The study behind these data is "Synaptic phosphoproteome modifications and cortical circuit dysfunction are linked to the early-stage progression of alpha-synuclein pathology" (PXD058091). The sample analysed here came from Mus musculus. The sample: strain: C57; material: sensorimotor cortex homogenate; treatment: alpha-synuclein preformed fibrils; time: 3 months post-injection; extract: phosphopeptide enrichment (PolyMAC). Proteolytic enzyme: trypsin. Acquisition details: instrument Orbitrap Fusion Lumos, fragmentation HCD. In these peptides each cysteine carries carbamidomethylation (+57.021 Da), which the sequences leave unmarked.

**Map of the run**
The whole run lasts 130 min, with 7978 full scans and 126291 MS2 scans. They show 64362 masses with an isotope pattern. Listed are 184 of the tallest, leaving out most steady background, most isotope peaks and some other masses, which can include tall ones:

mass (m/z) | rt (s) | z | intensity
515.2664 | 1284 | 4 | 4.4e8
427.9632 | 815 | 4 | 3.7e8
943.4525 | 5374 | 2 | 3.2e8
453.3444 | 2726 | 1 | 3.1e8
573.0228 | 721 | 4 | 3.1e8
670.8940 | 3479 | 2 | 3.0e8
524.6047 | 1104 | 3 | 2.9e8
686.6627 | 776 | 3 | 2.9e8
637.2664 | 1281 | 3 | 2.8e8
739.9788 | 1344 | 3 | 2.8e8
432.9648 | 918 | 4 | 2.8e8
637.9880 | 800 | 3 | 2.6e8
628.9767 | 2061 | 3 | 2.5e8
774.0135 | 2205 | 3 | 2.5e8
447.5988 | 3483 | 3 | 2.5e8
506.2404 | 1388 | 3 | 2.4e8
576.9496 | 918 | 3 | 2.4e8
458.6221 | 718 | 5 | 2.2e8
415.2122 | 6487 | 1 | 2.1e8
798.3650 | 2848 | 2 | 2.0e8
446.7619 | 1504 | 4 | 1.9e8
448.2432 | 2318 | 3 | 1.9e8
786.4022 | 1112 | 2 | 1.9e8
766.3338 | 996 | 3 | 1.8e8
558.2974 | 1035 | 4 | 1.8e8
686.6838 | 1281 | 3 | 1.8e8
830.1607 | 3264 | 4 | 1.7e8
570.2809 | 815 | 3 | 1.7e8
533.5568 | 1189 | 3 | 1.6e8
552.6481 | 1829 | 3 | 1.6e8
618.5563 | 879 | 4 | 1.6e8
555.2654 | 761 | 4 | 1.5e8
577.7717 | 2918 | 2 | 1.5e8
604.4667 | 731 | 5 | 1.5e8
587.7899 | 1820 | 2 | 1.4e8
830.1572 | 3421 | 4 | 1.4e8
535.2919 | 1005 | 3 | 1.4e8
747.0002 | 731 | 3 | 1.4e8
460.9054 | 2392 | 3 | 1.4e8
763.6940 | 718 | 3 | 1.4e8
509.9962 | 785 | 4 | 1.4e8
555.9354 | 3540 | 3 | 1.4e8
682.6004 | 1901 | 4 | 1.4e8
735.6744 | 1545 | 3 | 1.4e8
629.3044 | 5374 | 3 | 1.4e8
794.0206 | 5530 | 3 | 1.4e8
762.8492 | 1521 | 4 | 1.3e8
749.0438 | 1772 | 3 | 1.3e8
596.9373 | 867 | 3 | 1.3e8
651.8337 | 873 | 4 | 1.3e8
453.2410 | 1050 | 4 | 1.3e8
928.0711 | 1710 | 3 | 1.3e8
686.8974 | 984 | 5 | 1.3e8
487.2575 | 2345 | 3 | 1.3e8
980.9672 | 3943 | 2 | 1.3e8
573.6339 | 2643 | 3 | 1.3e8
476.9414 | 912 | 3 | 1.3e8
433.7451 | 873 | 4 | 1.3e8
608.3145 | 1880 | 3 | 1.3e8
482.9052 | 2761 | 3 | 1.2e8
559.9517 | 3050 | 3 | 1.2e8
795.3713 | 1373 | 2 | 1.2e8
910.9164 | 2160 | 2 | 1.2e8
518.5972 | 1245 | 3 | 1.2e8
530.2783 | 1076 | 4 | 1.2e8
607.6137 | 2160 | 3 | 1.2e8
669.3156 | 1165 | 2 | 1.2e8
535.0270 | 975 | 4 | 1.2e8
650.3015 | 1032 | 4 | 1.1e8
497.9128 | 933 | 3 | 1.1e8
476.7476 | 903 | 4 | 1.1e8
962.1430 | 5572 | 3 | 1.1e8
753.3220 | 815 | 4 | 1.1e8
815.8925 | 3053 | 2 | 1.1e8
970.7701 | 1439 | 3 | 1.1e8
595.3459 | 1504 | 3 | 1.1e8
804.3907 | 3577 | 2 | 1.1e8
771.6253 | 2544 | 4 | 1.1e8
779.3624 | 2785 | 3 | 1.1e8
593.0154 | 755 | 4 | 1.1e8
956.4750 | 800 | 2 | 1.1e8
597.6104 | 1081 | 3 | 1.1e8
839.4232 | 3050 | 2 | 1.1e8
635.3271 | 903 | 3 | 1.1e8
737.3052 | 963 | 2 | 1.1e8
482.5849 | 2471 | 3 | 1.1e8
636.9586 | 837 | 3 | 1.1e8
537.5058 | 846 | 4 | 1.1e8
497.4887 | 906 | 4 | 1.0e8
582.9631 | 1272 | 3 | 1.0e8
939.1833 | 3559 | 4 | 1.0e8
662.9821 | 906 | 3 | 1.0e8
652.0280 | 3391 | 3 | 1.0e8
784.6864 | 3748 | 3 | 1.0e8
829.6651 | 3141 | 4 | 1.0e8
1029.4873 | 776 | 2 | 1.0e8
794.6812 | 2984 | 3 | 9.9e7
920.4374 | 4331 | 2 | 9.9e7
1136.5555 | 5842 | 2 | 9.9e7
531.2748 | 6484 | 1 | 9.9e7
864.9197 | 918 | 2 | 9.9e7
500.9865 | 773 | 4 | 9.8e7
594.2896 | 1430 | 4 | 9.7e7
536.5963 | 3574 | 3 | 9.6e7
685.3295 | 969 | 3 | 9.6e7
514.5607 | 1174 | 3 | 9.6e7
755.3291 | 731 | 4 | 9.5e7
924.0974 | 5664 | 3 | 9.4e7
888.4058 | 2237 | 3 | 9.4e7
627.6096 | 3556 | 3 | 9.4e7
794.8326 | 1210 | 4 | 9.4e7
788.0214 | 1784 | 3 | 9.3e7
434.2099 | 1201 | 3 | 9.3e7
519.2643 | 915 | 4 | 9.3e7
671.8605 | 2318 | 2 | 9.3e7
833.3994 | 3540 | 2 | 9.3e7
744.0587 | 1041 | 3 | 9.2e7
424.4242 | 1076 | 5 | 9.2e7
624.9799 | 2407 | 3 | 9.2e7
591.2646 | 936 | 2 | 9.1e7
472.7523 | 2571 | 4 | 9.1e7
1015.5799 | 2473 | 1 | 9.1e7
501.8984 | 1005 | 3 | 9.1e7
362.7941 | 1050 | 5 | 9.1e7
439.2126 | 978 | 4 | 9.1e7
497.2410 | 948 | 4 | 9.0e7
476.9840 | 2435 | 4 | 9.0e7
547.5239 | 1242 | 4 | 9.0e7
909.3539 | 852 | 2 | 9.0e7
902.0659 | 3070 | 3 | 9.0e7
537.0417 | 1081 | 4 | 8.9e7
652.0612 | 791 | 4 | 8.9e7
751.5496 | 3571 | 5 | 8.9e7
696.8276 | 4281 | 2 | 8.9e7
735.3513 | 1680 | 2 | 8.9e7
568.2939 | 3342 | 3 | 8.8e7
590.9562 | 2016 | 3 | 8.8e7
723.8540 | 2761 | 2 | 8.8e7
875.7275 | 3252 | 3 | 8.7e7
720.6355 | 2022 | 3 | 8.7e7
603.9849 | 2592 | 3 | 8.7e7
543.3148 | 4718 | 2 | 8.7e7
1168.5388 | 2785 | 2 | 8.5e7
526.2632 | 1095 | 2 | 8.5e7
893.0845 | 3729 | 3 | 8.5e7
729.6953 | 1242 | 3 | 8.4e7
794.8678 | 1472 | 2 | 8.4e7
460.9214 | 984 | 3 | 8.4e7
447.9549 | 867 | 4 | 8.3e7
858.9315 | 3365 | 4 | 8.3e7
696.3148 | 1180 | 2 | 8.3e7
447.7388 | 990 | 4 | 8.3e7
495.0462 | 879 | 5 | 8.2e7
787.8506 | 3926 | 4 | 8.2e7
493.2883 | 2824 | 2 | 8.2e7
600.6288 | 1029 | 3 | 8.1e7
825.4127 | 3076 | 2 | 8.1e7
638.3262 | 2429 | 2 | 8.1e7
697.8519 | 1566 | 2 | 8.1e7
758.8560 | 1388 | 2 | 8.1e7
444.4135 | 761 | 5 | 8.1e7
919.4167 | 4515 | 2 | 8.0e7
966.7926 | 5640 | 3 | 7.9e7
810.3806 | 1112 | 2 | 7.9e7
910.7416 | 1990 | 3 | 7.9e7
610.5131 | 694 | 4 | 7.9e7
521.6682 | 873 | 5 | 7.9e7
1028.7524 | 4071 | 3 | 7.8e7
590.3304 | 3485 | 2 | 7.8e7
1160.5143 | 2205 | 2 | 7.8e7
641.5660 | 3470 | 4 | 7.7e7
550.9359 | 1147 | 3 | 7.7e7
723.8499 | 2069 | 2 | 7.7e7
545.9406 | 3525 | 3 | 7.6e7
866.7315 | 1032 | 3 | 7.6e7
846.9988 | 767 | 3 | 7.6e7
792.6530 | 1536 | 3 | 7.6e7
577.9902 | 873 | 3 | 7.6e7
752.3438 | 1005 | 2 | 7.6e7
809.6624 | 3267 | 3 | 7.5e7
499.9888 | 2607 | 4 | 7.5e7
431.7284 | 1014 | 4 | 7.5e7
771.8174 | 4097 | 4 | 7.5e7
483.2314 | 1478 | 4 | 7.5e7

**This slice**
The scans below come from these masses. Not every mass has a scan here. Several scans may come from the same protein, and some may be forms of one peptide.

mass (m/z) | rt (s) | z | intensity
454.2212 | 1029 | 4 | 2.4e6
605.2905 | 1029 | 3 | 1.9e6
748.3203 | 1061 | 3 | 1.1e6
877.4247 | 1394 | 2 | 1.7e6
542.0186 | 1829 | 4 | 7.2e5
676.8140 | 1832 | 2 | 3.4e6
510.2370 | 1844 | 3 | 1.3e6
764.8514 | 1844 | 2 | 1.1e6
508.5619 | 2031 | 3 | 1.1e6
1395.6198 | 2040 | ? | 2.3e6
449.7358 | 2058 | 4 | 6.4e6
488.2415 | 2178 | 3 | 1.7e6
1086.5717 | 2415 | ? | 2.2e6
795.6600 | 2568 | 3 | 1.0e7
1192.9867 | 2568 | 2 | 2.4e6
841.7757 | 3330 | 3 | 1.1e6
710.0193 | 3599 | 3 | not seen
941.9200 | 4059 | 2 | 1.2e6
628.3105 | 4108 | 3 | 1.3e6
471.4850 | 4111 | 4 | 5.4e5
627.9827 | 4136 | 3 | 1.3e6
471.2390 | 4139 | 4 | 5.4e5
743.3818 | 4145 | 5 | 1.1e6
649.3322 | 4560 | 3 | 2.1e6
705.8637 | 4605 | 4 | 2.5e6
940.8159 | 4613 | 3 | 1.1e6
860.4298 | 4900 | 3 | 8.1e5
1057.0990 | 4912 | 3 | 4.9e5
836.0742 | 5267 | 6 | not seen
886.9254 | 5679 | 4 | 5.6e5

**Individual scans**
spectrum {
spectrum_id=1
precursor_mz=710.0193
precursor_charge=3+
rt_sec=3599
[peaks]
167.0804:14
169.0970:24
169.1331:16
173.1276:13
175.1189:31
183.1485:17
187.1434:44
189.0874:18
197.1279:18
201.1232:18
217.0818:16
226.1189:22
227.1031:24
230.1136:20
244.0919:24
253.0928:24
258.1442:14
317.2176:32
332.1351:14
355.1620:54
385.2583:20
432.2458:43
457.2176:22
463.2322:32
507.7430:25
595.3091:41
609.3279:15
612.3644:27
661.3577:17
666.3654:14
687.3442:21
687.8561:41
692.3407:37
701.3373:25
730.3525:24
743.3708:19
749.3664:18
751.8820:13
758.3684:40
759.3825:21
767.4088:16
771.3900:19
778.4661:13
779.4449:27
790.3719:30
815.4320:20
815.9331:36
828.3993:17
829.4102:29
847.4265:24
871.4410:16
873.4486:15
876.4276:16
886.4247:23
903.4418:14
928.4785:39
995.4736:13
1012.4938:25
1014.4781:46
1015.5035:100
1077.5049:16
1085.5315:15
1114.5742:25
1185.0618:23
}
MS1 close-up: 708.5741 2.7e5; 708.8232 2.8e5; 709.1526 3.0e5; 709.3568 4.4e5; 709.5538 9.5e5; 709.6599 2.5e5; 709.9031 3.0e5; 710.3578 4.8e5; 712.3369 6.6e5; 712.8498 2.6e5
Interpreted peaks: y3 317.22, y4 432.25, y5 595.31, y6 758.37, y7 871.44, y8 928.48, y9 1015.50, y10 1114.57, b2 244.09, b4 457.22, b6 701.34, b7 829.41, b8 886.42, b9 1014.48, b9²⁺ 507.74, internal-SGL 258.14
Peptide matches:
- DQGRPFQGQVSGLYYN(deam)GLK, probability 99%

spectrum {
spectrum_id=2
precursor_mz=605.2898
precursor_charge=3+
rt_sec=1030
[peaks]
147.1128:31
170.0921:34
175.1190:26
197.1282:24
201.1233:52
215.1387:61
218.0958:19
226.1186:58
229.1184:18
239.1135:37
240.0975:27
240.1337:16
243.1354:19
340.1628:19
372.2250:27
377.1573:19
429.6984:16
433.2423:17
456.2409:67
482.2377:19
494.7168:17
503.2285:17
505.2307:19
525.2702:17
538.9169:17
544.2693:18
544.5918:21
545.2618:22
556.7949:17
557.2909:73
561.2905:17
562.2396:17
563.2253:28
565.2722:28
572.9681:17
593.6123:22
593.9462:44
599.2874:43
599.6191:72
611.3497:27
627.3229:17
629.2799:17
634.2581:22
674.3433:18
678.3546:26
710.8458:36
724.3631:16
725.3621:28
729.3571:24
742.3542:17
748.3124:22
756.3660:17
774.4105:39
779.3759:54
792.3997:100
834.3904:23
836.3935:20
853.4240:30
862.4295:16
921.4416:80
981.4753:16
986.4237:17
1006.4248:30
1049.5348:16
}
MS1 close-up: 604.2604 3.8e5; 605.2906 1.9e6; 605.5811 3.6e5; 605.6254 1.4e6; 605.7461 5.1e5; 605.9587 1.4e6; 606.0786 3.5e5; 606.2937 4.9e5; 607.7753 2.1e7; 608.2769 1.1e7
Interpreted peaks: y4 565.27, y5 678.35, y6 792.40, y7 921.44, y8 1049.53, y8²⁺ 525.27, y12²⁺ 710.85, y13²⁺ 779.38, y14-H2O²⁺ 834.39, b2-H2O 239.11, b2-NH3 240.10, b3-NH3 377.16, b5-H2O 562.24, b5-NH3 563.23, b6-NH3 634.26, b9-NH3²⁺ 503.23, prec-H2O³⁺ 599.29, prec-NH3³⁺ 599.62
Peptide matches:
- QQHGEANKENIRQDF, probability 99%

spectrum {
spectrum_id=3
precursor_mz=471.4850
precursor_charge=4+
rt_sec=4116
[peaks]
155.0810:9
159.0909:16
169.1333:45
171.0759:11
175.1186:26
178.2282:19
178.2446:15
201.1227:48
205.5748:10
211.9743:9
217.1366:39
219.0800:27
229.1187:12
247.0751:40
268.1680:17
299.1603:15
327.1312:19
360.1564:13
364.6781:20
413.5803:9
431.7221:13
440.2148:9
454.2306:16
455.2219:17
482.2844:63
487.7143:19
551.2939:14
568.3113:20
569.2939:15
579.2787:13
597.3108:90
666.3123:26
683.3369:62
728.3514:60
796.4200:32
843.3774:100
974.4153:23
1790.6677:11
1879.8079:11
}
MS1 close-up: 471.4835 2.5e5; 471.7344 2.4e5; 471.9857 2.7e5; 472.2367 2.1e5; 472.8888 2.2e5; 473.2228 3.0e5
Interpreted peaks: y1 175.12, y4 482.28, y5 597.31, y5²⁺ 299.16, y6 728.35, y6²⁺ 364.68, y7 843.38, y8 974.42, y8²⁺ 487.71, b2 229.12, b5 569.29, b6 683.34, b7 796.42, b6-NH3 666.31, a2 201.12, internal-MD-CO 219.08, internal-MD 247.08, internal-PDN 327.13, internal-LMD 360.16, internal-PDNI 440.21, internal-KPDN 455.22
Peptide matches:
- DIKPDNILMDMN(deam)GHIR, probability 99%

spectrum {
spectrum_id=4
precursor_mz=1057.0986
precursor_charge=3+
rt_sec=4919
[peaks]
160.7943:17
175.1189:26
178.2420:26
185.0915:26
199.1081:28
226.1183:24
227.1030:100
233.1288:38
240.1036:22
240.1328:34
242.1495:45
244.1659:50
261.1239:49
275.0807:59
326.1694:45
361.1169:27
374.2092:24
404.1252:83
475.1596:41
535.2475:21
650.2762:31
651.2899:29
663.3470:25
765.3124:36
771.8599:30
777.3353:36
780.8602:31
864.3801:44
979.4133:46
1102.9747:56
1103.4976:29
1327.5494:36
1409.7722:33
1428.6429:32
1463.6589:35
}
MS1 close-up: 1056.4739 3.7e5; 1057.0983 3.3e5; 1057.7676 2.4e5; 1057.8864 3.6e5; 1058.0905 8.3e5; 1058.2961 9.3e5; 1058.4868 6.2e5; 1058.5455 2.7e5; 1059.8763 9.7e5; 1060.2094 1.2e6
Interpreted peaks: y4 535.25, y5 650.28, y6 765.31, y7 864.38, y8 979.41, y11 1327.55, b2 275.08, b3 404.13, b4 475.16, internal-PEV 326.17, internal-CEA 361.12, internal-PYI 374.21
Peptide matches:
- NCEAPYIPEVSS(ph)PTDTSNFDVDDDCLK selected as M+1, probability 50%
- NCEAPYIPEVS(ph)SPTDTSNFDVDDDCLK selected as M+1, probability 20%
- NCEAPYIPEVSSPT(ph)DTSNFDVDDDCLK selected as M+1, probability 10%
- NCEAPY(ph)IPEVSSPTDTSNFDVDDDCLK selected as M+1, probability 5%
The site of the modification is ambiguous.

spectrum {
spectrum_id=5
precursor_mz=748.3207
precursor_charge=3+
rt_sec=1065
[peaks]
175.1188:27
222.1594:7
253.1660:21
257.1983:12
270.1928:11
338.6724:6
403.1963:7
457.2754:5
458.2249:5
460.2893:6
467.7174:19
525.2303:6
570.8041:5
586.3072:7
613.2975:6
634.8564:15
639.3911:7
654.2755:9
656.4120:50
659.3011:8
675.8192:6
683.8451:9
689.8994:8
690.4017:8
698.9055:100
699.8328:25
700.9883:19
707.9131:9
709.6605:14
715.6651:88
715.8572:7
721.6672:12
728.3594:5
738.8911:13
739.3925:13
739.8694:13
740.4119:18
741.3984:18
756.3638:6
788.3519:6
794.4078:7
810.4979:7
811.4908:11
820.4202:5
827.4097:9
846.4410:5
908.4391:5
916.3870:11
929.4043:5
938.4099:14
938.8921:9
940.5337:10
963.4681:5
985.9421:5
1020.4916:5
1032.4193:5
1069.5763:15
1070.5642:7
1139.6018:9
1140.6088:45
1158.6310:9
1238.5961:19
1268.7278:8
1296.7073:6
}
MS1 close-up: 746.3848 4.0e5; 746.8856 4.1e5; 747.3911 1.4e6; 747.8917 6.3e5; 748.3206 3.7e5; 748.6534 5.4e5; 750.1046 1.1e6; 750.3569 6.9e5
Interpreted peaks: y1 175.12, y5²⁺ 338.67, y6²⁺ 403.20, y7²⁺ 467.72, y8²⁺ 525.23, y10²⁺ 654.28, b2 270.19, y5-NH3 659.30, y6-NH3 788.35, y8-NH3 1032.42, y16-H3PO4²⁺ 938.41, b2-NH3 253.17, b17-H3PO4²⁺ 985.94, prec-H3PO4³⁺ 715.67
Peptide matches:
- LRPS(ph)TSVDEEDEESERER, probability 45%
- LRPSTS(ph)VDEEDEESERER, probability 25%
- LRPST(ph)SVDEEDEESERER, probability 20%
The site of the modification is ambiguous.

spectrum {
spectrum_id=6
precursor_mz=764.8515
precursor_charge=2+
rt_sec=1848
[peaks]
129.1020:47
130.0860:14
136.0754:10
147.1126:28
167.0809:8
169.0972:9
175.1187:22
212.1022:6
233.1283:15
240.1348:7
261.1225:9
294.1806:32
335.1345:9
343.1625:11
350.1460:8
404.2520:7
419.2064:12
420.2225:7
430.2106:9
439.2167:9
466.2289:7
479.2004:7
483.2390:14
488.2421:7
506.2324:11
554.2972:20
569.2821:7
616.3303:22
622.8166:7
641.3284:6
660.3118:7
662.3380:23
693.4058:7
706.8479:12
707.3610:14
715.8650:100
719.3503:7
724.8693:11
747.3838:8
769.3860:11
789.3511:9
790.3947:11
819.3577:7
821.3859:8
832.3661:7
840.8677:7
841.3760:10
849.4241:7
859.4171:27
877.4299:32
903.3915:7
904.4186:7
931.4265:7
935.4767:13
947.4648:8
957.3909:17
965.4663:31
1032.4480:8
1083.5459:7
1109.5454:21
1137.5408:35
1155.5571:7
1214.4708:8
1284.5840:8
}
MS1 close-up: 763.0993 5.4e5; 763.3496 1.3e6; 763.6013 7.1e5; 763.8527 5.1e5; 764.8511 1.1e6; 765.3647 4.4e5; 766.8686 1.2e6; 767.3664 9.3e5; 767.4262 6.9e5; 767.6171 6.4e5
Interpreted peaks: y1 147.11, y2 294.18, y4 554.30, y5 641.33, y7 769.39, y1-H2O 129.10, y1-NH3 130.09, b6-H3PO4 662.34, b7-H3PO4 719.35, b8-H3PO4 790.39, b9-H3PO4 877.43, b9-H2O 957.39, b9-H3PO4²⁺ 439.22, b9-H2O²⁺ 479.20, b11-H3PO4 1137.54, prec-H3PO4²⁺ 715.87, internal-PY-CO 233.13, internal-PY 261.12, Imm-Y 136.08
Peptide matches:
- RHAS(ph)LDGASPYFK, probability 99%

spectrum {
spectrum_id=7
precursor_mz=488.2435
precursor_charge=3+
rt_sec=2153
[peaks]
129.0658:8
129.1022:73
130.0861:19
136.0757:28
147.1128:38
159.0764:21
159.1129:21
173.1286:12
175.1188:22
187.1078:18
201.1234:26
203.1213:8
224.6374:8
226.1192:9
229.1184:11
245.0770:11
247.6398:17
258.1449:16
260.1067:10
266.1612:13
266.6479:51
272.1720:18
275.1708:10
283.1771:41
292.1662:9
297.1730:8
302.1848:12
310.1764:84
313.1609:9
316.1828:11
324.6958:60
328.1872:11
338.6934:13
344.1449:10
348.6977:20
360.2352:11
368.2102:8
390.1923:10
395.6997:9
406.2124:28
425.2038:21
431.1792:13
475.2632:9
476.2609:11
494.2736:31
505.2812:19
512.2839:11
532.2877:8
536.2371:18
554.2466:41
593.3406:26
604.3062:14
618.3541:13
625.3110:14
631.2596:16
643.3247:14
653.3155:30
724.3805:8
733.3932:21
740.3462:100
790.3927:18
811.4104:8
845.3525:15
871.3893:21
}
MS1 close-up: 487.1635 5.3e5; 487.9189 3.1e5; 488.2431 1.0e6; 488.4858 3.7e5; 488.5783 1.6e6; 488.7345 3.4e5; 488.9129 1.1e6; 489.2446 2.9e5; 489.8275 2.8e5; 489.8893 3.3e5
Interpreted peaks: y1 147.11, y2 275.17, y3 406.21, y4 505.28, y6 733.39, b5 631.26, b7 845.35, y1-H2O 129.10, y1-NH3 130.09, y2-NH3 258.14, b2-H2O 226.12
Peptide matches:
- DKEEEVDLVMQK, probability 99%

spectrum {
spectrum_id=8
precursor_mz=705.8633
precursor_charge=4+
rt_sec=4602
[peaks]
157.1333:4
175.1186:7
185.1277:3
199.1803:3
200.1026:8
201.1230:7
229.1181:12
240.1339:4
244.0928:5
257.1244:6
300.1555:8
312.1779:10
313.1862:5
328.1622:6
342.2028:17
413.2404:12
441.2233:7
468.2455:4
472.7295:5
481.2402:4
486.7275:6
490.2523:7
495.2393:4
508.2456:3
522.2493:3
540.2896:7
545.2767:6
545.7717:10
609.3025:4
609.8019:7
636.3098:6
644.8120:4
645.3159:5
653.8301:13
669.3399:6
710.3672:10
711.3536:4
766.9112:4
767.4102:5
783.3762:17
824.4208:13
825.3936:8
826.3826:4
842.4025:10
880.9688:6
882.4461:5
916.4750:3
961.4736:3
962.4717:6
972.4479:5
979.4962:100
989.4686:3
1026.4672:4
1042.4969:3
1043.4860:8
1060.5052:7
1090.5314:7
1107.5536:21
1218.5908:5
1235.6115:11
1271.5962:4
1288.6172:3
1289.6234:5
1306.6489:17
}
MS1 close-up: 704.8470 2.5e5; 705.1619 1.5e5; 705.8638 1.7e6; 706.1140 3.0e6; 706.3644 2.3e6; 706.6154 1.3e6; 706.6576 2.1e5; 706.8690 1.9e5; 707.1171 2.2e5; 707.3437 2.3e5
Interpreted peaks: y1 175.12, y2 312.18, y3 441.22, y4 540.29, y5 669.34, y6 783.38, y7 882.45, y8 979.50, y8²⁺ 490.25, y9 1107.55, y10 1235.61, y11 1306.65, y11²⁺ 653.83, y12²⁺ 710.37, y13²⁺ 766.91, y14²⁺ 824.42, y15²⁺ 880.97, b7 842.40, b8 989.47, b8²⁺ 495.24, b9 1060.51, b11 1288.62, b11²⁺ 644.81, y8-H2O 961.47, y8-NH3 962.47, y8-H2O²⁺ 481.24, y9-NH3 1090.53, y9-H2O²⁺ 545.28, y9-NH3²⁺ 545.77, y10-NH3 1218.59, y10-H2O²⁺ 609.30, y10-NH3²⁺ 609.80, y11-NH3 1289.62, y11-NH3²⁺ 645.32, b2-NH3 240.13, b4-NH3 468.25, b8-NH3 972.45, b8-NH3²⁺ 486.73, b9-H2O 1042.50, b9-NH3 1043.49, b9-NH3²⁺ 522.25, b11-NH3 1271.60, internal-AI-CO 157.13, internal-AI 185.13, internal-AQ 200.10, internal-EV-CO 201.12, internal-EV 229.12, internal-NE 244.09, internal-QQ 257.12, internal-AID 300.16, internal-IAQ 313.19, internal-AQQ 328.16, internal-IDL 342.20, internal-AIDL 413.24, y13²⁺ M+1 767.41
Peptide matches:
- QKEVNENFAIDLIAQQPVNEVEHR, probability 99%

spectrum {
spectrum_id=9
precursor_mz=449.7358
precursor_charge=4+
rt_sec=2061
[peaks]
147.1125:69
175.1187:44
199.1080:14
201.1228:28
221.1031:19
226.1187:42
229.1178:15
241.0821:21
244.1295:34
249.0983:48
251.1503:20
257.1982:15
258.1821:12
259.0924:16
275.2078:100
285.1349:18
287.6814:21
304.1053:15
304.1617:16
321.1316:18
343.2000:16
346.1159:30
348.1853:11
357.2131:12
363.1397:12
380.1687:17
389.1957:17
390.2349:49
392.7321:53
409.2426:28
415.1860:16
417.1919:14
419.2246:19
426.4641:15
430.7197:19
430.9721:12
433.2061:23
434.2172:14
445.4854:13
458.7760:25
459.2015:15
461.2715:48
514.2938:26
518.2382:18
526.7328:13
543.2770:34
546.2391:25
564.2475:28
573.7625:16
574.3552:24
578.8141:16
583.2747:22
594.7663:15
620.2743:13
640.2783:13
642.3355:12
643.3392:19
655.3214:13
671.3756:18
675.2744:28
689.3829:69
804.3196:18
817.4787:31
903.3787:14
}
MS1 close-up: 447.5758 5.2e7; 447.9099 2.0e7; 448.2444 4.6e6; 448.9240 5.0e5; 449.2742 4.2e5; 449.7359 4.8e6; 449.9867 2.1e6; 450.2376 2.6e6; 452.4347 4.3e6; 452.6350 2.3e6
Interpreted peaks: y1 147.11, y2 275.21, y3 390.23, y4 461.27, y5 574.36, y5²⁺ 287.68, y6 689.38, y7 817.48, y7²⁺ 409.24, y8²⁺ 458.78, b3 380.17, y2-H2O 257.20, y2-NH3 258.18, y6-H2O 671.38, y9-H2O²⁺ 514.29, y10-H2O²⁺ 578.81, y11-H2O²⁺ 643.34, b3-NH3 363.14, internal-VKD 343.20, internal-EVK 357.21
Peptide matches:
- NQHLEEEVKDLADKK, probability 99%

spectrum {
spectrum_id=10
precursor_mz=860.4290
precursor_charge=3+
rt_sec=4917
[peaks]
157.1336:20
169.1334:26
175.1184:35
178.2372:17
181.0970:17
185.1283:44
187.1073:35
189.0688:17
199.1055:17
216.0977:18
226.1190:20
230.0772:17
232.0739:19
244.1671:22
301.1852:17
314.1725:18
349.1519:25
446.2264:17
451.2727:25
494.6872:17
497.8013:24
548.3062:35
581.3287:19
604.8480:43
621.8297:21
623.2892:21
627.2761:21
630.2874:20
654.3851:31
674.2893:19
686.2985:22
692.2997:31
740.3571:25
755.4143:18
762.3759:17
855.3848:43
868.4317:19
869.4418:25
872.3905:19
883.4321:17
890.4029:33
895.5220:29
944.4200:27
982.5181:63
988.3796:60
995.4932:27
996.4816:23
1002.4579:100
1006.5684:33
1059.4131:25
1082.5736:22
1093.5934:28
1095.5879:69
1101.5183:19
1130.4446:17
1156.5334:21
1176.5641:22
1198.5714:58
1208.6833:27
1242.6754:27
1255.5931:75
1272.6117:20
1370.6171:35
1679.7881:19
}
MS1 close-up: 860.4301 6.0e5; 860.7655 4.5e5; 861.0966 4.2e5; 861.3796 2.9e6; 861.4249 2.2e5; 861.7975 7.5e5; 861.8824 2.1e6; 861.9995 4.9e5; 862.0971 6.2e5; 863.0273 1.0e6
Interpreted peaks: y2 187.11, y9 988.38, y9²⁺ 494.69, y10 1059.41, y11 1130.44, y14²⁺ 686.30, b2 185.13, b3 314.17, b6 581.33, b10 982.52, b12 1208.68, y7-H3PO4 692.30, y9-H3PO4 890.40, a2 157.13
Peptide matches:
- LAEPVASSQVLIVAAAAPTSPDHS(ph)PA, probability 45%
- LAEPVASSQVLIVAAAAPTS(ph)PDHSPA, probability 40%
The site of the modification is ambiguous.

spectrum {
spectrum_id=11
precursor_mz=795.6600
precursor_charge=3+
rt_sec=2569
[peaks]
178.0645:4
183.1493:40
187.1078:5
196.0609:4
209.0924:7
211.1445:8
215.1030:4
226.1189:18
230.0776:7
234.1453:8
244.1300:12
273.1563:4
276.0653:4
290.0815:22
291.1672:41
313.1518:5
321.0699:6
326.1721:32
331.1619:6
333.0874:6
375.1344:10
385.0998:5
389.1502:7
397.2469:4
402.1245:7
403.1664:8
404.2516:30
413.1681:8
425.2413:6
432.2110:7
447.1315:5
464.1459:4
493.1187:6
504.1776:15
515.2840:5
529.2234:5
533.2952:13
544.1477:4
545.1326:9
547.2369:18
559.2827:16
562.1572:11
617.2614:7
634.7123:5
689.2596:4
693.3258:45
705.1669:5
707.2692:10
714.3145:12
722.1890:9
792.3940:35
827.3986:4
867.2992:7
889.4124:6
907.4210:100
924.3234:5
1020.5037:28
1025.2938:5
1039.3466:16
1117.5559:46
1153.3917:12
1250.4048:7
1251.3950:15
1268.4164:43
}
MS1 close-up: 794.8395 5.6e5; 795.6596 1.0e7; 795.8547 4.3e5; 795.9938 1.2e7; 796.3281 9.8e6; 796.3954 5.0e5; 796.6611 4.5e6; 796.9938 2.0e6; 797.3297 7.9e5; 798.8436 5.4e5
Interpreted peaks: y2 234.15, y3 291.17, y4 404.25, y5 533.30, y6 693.33, y7 792.39, y8 907.42, y9 1020.50, y10 1117.56, y10²⁺ 559.28, b2 244.13, b3 331.16, b4 432.21, b5 547.24, b6 707.27, b7 867.30, b8 924.32, b9 1039.35, b10 1153.39, b11 1268.42, b11²⁺ 634.71, y3-H2O 273.16, y5-H2O 515.28, y8-H2O 889.41, b2-H2O 226.12, b3-H2O 313.15, b5-H2O 529.22, b6-H2O 689.26, b11-H2O 1250.40, b11-NH3 1251.40, internal-PI-CO 183.15, internal-DV-CO 187.11, internal-PI 211.14, internal-DV 215.10, internal-DN 230.08, internal-DC 276.07, internal-CE 290.08, internal-CC 321.07, internal-DPI 326.17, internal-CGD 333.09, internal-DVC 375.13, internal-VCE 389.15, internal-GDND 402.12, internal-CEI 403.17, internal-PIDV 425.24, internal-CGDN 447.13, internal-STDC 464.15, internal-DCCG 493.12, internal-DVCE 504.18, internal-PIDVCE 714.31
Peptide matches:
- DKSTDCCGDNDPIDVCEIGSK, probability 99%

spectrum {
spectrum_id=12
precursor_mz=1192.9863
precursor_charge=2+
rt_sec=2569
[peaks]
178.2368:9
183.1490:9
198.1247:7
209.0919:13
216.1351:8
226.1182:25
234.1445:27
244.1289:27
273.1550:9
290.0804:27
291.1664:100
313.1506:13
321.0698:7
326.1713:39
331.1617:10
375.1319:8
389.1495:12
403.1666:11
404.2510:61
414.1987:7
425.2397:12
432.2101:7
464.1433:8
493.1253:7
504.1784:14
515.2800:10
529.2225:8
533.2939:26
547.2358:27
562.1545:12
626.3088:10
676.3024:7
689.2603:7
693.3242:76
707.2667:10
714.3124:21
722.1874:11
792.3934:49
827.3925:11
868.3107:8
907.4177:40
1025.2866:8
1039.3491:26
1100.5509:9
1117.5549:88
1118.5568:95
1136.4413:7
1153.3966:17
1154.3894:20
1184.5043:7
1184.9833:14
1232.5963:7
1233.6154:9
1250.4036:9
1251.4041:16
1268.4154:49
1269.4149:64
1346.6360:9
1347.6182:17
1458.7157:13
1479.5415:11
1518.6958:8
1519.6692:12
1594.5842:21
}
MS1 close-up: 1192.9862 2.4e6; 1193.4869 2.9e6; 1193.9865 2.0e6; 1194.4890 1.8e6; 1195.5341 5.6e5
The same neutral mass as scan 11, at another charge and at about the same time. Recurring here: that scan's y2, y3, y4, y5, y6, y7, y8 and y10.
Interpreted peaks: y2 234.14, y3 291.17, y4 404.25, y5 533.29, y6 693.32, y7 792.39, y8 907.42, y10 1117.55, y11 1232.60, y12 1346.64, b2 244.13, b3 331.16, b4 432.21, b5 547.24, b6 707.27, b9 1039.35, b10 1153.40, b11 1268.42, y3-H2O 273.16, y5-H2O 515.28, y6-NH3 676.30, b2-H2O 226.12, b3-H2O 313.15, b4-H2O 414.20, b5-H2O 529.22, b6-H2O 689.26, b11-H2O 1250.40, a2 216.14, internal-CE 290.08, internal-CC 321.07, internal-DPI 326.17, internal-DVC 375.13, internal-VCE 389.15, internal-CEI 403.17, internal-PIDV 425.24, internal-STDC 464.14, internal-DVCE 504.18, internal-PIDVCE 714.31, y10 M+1 1118.56, b11 M+1 1269.41
Peptide matches:
- DKSTDCCGDNDPIDVCEIGSK, probability 99%

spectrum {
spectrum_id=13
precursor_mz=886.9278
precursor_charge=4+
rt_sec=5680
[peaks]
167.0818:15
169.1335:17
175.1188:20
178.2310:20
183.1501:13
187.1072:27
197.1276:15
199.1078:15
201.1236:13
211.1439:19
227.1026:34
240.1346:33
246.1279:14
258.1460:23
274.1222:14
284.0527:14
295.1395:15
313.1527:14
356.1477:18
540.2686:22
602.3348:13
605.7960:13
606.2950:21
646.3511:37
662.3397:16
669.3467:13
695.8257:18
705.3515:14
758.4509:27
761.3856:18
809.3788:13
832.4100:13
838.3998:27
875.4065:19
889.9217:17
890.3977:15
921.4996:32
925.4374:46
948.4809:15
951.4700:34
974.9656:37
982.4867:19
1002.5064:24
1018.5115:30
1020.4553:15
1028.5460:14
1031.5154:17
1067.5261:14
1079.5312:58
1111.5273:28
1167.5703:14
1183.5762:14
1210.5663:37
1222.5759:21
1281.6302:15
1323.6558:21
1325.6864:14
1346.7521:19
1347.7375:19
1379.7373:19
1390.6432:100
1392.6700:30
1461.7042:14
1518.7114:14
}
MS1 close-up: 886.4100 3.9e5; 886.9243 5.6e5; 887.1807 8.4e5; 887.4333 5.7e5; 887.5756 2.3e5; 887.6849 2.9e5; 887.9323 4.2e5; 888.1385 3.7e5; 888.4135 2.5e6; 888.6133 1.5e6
Interpreted peaks: y5 646.35, y6 761.39, y9 1020.46, y11 1222.58, y13 1390.64, y13²⁺ 695.83, y14 1518.71, y16²⁺ 889.92, y17²⁺ 925.44, y18²⁺ 974.97, y19²⁺ 1031.52, y20²⁺ 1111.53, b7 838.40, b8 951.47, b9 1079.53, b9²⁺ 540.27, b10 1210.57, b10²⁺ 605.80, b11 1323.66, b11²⁺ 662.34, b25²⁺ 1392.67, y2-H2O 258.15, a2 187.11, internal-LC-CO 246.13, internal-LC 274.12
Peptide matches:
- DVMQNHLLQMLCLVAMEKPATTGSDDVRDEK, probability 99%

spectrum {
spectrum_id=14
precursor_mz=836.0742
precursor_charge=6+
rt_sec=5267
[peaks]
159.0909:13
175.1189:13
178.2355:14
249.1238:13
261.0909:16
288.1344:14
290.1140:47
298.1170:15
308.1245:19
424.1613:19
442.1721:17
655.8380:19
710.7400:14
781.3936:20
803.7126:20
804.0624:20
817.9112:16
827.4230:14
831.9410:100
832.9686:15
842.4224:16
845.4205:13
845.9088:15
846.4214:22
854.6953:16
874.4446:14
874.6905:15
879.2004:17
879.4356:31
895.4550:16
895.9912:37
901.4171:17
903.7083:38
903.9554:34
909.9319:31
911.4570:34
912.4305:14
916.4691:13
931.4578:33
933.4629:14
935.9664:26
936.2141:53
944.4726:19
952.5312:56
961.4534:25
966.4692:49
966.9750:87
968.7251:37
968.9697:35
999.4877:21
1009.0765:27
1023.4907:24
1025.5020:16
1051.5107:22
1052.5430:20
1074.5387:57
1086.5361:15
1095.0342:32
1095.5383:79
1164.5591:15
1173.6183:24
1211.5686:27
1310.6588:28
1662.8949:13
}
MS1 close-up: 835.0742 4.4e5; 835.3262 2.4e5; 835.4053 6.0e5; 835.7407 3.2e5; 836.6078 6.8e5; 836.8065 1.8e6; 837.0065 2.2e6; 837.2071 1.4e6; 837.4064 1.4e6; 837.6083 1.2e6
Interpreted peaks: nothing assigned
Peptide matches: unknown

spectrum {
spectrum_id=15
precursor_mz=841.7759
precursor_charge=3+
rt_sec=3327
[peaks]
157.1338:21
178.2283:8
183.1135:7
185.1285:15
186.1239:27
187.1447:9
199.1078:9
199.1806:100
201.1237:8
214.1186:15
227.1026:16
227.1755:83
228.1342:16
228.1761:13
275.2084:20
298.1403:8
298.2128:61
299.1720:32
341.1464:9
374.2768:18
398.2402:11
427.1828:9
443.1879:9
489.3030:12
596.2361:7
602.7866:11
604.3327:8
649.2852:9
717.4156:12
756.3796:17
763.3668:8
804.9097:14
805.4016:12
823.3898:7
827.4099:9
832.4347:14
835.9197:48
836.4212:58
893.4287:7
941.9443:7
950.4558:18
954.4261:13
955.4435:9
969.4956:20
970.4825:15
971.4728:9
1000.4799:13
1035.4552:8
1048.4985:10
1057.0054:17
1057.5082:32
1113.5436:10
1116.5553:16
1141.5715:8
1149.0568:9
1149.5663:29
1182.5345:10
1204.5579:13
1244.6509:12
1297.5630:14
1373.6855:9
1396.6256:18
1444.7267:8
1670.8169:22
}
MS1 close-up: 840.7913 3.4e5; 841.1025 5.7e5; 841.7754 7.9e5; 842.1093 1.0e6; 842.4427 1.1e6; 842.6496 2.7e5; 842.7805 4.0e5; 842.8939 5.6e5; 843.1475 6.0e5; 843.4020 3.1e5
Interpreted peaks: y2 275.21, y3 374.28, y4 489.30, y5 604.33, y6 717.42, y7 832.43, y8 969.50, y9 1116.56, y10 1244.65, y11 1373.69, y12 1444.73, y14 1670.82, y14²⁺ 835.92, y15²⁺ 893.43, y16²⁺ 950.46, y18²⁺ 1057.01, y19²⁺ 1113.54, y20²⁺ 1149.06, b2 227.18, b3 298.21, y14-NH3²⁺ 827.41, y16-NH3²⁺ 941.94, y18-NH3²⁺ 1048.50, a2 199.18, internal-IA-CO 157.13, internal-IA 185.13, internal-NV-CO 186.12, internal-PE-CO 199.11, internal-NV 214.12, internal-PE 227.10, internal-IN 228.13, internal-PEA 298.14, internal-AIN 299.17, internal-AINV 398.24, internal-PEAE 427.18, internal-NVND 443.19, b2 M+1 228.18, y14²⁺ M+1 836.42, y18²⁺ M+1 1057.51
Peptide matches:
- IIAINVNDPEAEKFHDIDDVKK, probability 99%

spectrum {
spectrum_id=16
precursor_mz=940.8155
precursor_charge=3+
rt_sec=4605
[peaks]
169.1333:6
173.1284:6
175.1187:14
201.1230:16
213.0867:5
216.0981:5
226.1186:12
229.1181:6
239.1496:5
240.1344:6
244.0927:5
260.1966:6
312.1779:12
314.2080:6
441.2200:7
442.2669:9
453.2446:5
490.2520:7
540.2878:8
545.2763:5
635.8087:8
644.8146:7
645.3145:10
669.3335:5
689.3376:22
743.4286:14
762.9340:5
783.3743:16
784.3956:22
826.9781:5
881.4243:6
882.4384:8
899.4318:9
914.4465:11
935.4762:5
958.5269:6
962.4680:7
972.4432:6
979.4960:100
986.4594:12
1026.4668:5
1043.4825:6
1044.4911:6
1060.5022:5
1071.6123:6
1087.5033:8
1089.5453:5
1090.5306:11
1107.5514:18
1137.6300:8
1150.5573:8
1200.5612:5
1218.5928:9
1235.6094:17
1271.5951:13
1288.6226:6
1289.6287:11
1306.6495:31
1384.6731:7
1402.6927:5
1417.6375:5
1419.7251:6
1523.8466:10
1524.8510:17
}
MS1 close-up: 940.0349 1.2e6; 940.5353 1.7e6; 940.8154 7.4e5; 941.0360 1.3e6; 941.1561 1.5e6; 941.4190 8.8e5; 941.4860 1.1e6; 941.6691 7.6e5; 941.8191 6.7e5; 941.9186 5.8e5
The same neutral mass as scan 8, at another charge and at about the same time. Recurring here: that scan's y5, y6, y7, y8, y8²⁺, y9, y10 and y11.
Interpreted peaks: y1 175.12, y2 312.18, y3 441.22, y4 540.29, y5 669.33, y6 783.37, y7 882.44, y8 979.50, y8²⁺ 490.25, y9 1107.55, y10 1235.61, y11 1306.65, y12 1419.73, b9 1060.50, b11 1288.62, b11²⁺ 644.81, y8-NH3 962.47, y9-H2O 1089.55, y9-NH3 1090.53, y9-H2O²⁺ 545.28, y10-NH3 1218.59, y11-NH3 1289.63, y11-NH3²⁺ 645.31, y12-NH3 1402.69, b2-H2O 239.15, b2-NH3 240.13, b8-NH3 972.44, b9-NH3 1043.48, b11-NH3 1271.60, b11-H2O²⁺ 635.81, b12-NH3 1384.67, internal-EV-CO 201.12, internal-NE-CO 216.10, internal-QP 226.12, internal-EV 229.12, internal-NE 244.09, internal-QQPV 453.24, b9-NH3 M+1 1044.49
Peptide matches:
- QKEVNENFAIDLIAQQPVNEVEHR, probability 99%

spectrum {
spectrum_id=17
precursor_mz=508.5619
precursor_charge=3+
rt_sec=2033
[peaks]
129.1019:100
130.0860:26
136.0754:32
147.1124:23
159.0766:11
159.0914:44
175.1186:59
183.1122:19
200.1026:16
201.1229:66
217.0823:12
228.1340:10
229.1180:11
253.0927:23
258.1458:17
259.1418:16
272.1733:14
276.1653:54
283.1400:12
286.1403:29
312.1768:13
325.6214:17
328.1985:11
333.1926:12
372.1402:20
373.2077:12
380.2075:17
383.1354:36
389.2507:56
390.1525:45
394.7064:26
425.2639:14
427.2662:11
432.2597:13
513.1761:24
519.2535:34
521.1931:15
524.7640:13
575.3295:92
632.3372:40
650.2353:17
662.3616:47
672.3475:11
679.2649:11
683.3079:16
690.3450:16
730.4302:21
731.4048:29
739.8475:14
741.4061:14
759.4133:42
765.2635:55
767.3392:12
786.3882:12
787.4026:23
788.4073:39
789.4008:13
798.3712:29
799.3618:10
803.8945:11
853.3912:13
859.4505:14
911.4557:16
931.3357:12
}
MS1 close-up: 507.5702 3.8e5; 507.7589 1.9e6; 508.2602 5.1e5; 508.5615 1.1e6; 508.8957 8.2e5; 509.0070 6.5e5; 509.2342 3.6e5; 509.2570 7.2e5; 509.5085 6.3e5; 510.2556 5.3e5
Interpreted peaks: y1 175.12, y2 276.17, y3 389.25, y4 575.33, y5 662.36, y6 759.41, y6²⁺ 380.21, b2 253.09, b3 390.15, b4 521.19, b5 650.24, b5²⁺ 325.62, b6 765.26, b6²⁺ 383.14, y2-NH3 259.14, y6-H2O 741.41, b3-H2O 372.14, b8-H2O 931.34, internal-HMED 513.18, Imm-W 159.09
Peptide matches:
- DHHMEDPSWITR, probability 99%

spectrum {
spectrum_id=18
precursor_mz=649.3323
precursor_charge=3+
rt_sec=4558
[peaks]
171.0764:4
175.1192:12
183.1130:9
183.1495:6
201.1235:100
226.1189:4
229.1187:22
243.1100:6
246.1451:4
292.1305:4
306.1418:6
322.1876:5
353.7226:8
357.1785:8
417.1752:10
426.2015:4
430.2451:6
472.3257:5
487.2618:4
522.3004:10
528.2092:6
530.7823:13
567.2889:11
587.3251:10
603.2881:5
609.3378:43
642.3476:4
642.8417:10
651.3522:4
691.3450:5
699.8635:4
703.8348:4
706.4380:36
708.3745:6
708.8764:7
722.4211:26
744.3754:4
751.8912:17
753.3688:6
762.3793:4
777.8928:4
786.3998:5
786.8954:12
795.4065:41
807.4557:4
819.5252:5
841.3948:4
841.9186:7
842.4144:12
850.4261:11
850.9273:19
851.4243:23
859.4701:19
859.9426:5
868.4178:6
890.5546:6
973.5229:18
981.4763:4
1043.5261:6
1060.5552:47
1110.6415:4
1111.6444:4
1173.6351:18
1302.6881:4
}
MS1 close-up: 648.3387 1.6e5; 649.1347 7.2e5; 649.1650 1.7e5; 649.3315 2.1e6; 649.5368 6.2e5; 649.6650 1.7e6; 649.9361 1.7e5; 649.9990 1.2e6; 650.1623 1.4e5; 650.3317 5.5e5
Interpreted peaks: y1 175.12, y2 322.19, y4 522.30, y5 609.34, y6 722.42, y7²⁺ 430.25, y8 973.52, y8²⁺ 487.26, y9 1060.56, y9²⁺ 530.78, y10 1173.64, y10²⁺ 587.33, y11²⁺ 651.35, y12²⁺ 708.37, y13²⁺ 751.89, y14²⁺ 795.41, b2 229.12, b3 357.18, y9-NH3 1043.53, y11-H2O²⁺ 642.35, y11-NH3²⁺ 642.84, y12-NH3²⁺ 699.86, y14-H2O²⁺ 786.40, y14-NH3²⁺ 786.90, y15-H2O²⁺ 850.43, y15-NH3²⁺ 850.93, b4-H2O 426.20, b8-H2O 868.42, b13-H2O²⁺ 703.83, a2 201.12, internal-NQ 243.11, internal-QSSN 417.18, y12²⁺ M+1 708.88, y15-NH3²⁺ M+1 851.42
Peptide matches:
- DLQSSNQLSNHISSLFR, probability 99%

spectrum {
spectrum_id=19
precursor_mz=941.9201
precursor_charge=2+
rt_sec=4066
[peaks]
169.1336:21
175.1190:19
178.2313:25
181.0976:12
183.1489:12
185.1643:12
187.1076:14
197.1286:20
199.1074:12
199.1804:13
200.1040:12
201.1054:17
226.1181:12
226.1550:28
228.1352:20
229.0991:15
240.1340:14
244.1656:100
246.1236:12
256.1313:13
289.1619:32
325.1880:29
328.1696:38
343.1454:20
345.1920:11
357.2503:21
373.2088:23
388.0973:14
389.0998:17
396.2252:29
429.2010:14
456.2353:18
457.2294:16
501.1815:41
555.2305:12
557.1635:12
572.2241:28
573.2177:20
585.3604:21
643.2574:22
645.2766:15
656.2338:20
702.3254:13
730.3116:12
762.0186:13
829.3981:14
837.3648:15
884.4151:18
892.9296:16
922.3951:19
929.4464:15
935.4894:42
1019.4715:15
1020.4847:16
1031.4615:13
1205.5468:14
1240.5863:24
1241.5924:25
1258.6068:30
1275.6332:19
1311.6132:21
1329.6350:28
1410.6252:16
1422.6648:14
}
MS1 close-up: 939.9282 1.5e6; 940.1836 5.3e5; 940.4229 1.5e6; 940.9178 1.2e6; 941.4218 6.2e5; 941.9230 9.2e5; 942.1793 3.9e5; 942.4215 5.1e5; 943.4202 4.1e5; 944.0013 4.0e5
Interpreted peaks: y2 244.17, y3 357.25, y5 585.36, b2 229.10, b3 328.17, y2-H2O 226.16, y11-H3PO4 1258.61, y12-H3PO4 1329.64, a2 201.11, prec-H3PO4²⁺ 892.93, internal-PVQ 325.19, internal-PVQA 396.23, internal-EVLD 457.23
Peptide matches:
- MPVQASS(ph)CEEVLDLPK, probability 45%
- MPVQAS(ph)SCEEVLDLPK, probability 40%
The site of the modification is ambiguous.

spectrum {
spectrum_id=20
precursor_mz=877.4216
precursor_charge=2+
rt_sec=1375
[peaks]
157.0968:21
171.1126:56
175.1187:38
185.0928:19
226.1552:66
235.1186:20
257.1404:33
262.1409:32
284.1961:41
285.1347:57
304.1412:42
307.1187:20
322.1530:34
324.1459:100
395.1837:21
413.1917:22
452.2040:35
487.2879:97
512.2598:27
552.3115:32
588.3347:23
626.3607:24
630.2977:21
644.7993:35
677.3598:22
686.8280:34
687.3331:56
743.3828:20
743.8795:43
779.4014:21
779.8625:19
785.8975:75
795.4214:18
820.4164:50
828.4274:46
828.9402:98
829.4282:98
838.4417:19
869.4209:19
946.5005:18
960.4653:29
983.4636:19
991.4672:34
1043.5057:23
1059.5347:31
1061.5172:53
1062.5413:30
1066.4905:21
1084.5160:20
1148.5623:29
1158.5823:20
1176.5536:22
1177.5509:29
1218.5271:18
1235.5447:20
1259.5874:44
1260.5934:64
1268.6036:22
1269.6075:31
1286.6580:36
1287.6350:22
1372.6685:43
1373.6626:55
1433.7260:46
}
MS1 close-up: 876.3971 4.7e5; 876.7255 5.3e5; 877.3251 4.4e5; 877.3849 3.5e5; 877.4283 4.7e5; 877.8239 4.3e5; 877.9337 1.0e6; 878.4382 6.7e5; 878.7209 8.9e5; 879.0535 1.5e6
Interpreted peaks: y7 946.50, y8 1061.52, y9 1176.55, b2 171.11, b3 284.20, y8-H2O 1043.51, y10-H3PO4 1259.59, y10-H3PO4²⁺ 630.30, y11-H3PO4 1372.67, y11-H3PO4²⁺ 686.83, y12-H3PO4²⁺ 743.38, prec-H3PO4²⁺ 828.43, y11-H3PO4²⁺ M+1 687.33, y9 M+1 1177.55, y10-H3PO4 M+1 1260.59, y11-H3PO4 M+1 1373.66
Peptide matches:
- VAILT(ph)DDEEEQKRK, probability 90%
Probably mixed in: SPHFQVVNEETPKDK [z=2] - b2 185.09, y2 262.14, b3 322.15, y4 487.29, y5 588.33, y8 960.47, y9 1059.53, y11 1286.66, y12 1433.73

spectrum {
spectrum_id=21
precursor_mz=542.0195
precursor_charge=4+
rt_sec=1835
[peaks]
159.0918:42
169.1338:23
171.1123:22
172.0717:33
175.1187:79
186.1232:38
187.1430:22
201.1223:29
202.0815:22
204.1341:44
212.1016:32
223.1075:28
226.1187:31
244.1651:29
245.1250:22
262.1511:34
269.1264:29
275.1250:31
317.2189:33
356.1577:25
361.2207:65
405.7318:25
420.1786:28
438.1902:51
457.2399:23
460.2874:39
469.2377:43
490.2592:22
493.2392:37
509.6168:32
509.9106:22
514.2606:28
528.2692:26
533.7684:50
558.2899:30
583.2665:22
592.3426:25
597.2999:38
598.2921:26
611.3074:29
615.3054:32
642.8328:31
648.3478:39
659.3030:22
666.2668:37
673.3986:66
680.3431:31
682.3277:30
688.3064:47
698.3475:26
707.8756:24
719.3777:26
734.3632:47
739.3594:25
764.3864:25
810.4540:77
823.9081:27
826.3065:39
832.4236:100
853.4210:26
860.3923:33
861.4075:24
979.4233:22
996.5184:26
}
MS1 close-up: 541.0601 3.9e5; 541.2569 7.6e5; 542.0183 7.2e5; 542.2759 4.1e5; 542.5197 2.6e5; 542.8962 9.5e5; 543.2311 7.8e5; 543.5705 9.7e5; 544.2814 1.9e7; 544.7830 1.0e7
Interpreted peaks: y1 175.12, y2 262.15, y3 361.22, y4 460.29, y6 673.40, y7 810.45, y7²⁺ 405.73, y12²⁺ 734.36, y14²⁺ 832.42, b2 172.07, b7 698.35, y2-NH3 245.13, y8-NH3²⁺ 490.26, y10-NH3²⁺ 611.31, y14-NH3²⁺ 823.91, b7-H2O 680.34, internal-WHN 438.19, Imm-W 159.09
Peptide matches:
- GNSDKPVNDNQWHNVVVSR, probability 99%

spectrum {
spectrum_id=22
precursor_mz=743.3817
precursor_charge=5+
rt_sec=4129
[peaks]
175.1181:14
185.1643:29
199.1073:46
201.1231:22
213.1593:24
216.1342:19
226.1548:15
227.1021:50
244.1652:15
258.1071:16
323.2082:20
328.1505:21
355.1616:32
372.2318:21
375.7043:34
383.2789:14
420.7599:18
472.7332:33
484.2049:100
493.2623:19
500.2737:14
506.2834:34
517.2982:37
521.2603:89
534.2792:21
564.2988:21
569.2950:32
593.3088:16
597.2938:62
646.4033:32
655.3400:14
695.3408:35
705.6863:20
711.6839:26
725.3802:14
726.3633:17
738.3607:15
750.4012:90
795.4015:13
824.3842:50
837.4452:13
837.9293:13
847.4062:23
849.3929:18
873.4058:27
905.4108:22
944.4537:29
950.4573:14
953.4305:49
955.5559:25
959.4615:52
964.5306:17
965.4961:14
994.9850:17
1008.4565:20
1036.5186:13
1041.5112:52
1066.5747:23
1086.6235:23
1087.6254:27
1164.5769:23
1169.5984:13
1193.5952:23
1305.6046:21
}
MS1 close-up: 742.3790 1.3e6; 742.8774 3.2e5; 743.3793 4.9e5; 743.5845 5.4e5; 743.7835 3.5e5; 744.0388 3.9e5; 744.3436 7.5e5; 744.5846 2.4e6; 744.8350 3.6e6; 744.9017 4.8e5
Interpreted peaks: y1 175.12, y4 506.28, y7 847.41, y8 944.45, y8²⁺ 472.73, y9 1041.51, y9²⁺ 521.26, y15²⁺ 837.45, b3 383.28, b10 1164.58, b6-H3PO4 646.40, b6-H2O 726.36, b7-H3PO4²⁺ 372.23, b8-H3PO4²⁺ 420.76, internal-PPK 323.21, internal-PET 328.15
Peptide matches:
- LLRPPS(ph)PPPEPETPEPPKPPVPLEPPPEDHPPR, probability 90%

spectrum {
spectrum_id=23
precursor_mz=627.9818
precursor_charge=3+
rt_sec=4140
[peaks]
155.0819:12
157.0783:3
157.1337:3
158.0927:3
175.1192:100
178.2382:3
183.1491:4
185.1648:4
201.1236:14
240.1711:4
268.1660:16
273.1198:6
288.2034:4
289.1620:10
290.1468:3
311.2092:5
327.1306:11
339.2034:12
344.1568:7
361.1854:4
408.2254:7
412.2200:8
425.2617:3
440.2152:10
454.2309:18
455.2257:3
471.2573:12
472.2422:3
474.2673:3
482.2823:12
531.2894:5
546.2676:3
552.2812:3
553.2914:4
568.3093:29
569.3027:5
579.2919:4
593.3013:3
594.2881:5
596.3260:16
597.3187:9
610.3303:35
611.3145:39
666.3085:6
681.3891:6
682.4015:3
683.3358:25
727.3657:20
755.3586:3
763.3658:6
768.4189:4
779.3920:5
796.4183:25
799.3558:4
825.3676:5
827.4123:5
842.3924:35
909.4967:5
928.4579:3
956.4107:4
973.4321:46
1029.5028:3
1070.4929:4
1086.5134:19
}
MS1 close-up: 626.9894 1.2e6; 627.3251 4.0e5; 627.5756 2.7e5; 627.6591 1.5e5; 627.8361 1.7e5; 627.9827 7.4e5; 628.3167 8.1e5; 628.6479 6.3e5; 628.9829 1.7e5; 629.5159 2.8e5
Against scan 3, the neutral mass is about 0.99 Da lighter. Shared peaks include scan 3's b6, b7, y1 and y4. Moved by the same mass: that scan's y5 to 596.33, y6 to 727.37, y7 to 842.39, y8 to 973.43.
Interpreted peaks: y1 175.12, y2 288.20, y3 425.26, y4 482.28, y5 596.33, y6 727.37, y7 842.39, y8 973.43, y9 1086.51, y13²⁺ 763.37, y14²⁺ 827.41, b6 683.34, b7 796.42, b8 909.50, y1-NH3 158.09, y7-NH3 825.37, y8-NH3 956.41, b3-H2O 339.20, b6-NH3 666.31, b7-NH3 779.39, a2 201.12, a7 768.42, internal-PDN 327.13, internal-PDNI 440.22, internal-KPDN 455.23
Peptide matches:
- DIKPDNILMDMNGHIR, probability 99%

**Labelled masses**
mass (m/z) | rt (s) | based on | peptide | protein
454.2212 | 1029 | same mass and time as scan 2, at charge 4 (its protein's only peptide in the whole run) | QQHGEANKENIRQDF | Bcas2 (rests on one peptide)
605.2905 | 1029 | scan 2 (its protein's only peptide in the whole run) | QQHGEANKENIRQDF | Bcas2 (rests on one peptide)
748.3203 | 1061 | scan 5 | LRPS(ph)TSVDEEDEESERER (site uncertain) | Setd1b
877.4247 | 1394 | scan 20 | VAILT(ph)DDEEEQKRK | Mfsd6
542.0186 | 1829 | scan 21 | GNSDKPVNDNQWHNVVVSR | Nrxn2
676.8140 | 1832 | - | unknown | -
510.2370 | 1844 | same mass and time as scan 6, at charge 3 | RHAS(ph)LDGASPYFK | Cbarp
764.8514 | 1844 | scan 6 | RHAS(ph)LDGASPYFK | Cbarp
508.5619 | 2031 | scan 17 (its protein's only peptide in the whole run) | DHHMEDPSWITR | Zbtb20 (rests on one peptide)
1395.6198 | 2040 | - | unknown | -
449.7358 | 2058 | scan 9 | NQHLEEEVKDLADKK | Cdc42bpa
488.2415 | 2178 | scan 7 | DKEEEVDLVMQK | Cdc42bpa
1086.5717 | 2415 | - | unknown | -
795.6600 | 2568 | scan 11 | DKSTDCCGDNDPIDVCEIGSK | Ppa2
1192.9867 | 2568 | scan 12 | DKSTDCCGDNDPIDVCEIGSK | Ppa2
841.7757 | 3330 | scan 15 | IIAINVNDPEAEKFHDIDDVKK | Ppa2
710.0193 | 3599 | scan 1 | DQGRPFQGQVSGLYYN(deam)GLK | Nrxn2
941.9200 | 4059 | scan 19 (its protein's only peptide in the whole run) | MPVQASS(ph)CEEVLDLPK (site uncertain) | Chat (rests on one peptide)
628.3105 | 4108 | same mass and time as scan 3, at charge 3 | DIKPDNILMDMN(deam)GHIR | Cdc42bpa
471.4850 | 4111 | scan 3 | DIKPDNILMDMN(deam)GHIR | Cdc42bpa
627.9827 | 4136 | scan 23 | DIKPDNILMDMNGHIR | Cdc42bpa
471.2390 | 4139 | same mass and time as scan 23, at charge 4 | DIKPDNILMDMNGHIR | Cdc42bpa
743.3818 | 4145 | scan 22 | LLRPPS(ph)PPPEPETPEPPKPPVPLEPPPEDHPPR | Setd1b
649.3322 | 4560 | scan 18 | DLQSSNQLSNHISSLFR | G6pdx (or a close relative)
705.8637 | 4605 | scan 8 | QKEVNENFAIDLIAQQPVNEVEHR | Ndufs6
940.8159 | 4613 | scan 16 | QKEVNENFAIDLIAQQPVNEVEHR | Ndufs6
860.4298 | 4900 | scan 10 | LAEPVASSQVLIVAAAAPTSPDHS(ph)PA (site uncertain) | Cbarp
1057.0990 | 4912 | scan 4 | NCEAPYIPEVSS(ph)PTDTSNFDVDDDCLK selected as M+1 (site uncertain) | Cdc42bpa
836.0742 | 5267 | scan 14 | unknown | -
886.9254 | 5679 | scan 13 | DVMQNHLLQMLCLVAMEKPATTGSDDVRDEK | G6pdx

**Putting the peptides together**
- Scans 1 and 21: 2 peptides of Neurexin-2 (Nrxn2, E9Q7X7). These scans cover residues 990-1008 and 1301-1319 of its 1710 residues.
- Scans 3, 4, 7, 9 and 23: 4 peptides of Serine/threonine-protein kinase MRCK alpha (Cdc42bpa, Q3UU96). These scans cover residues 201-216, 353-379, 602-613 and 797-811 of its 1719 residues.
- Scans 5 and 22: 2 peptides of Histone-lysine N-methyltransferase SETD1B (Setd1b, Q8CFT2). These scans cover residues 972-989 and 1349-1381 of its 1985 residues.
- Scans 6 and 10: 2 peptides of Voltage-dependent calcium channel beta subunit-associated regulatory protein (Cbarp, Q66L44). These scans cover residues 287-299 and 673-698 of its 698 residues.
- Scans 11, 12 and 15: 2 peptides of Inorganic pyrophosphatase 2, mitochondrial (Ppa2, Q91VM9). These scans cover residues 151-171 and 199-220 of its 330 residues.
- Scans 13 and 18: 2 peptides of Glucose-6-phosphate 1-dehydrogenase X (G6pdx, Q00612). These scans cover residues 176-192 and 258-288 of its 515 residues. 1 of the peptides could also come from a close relative.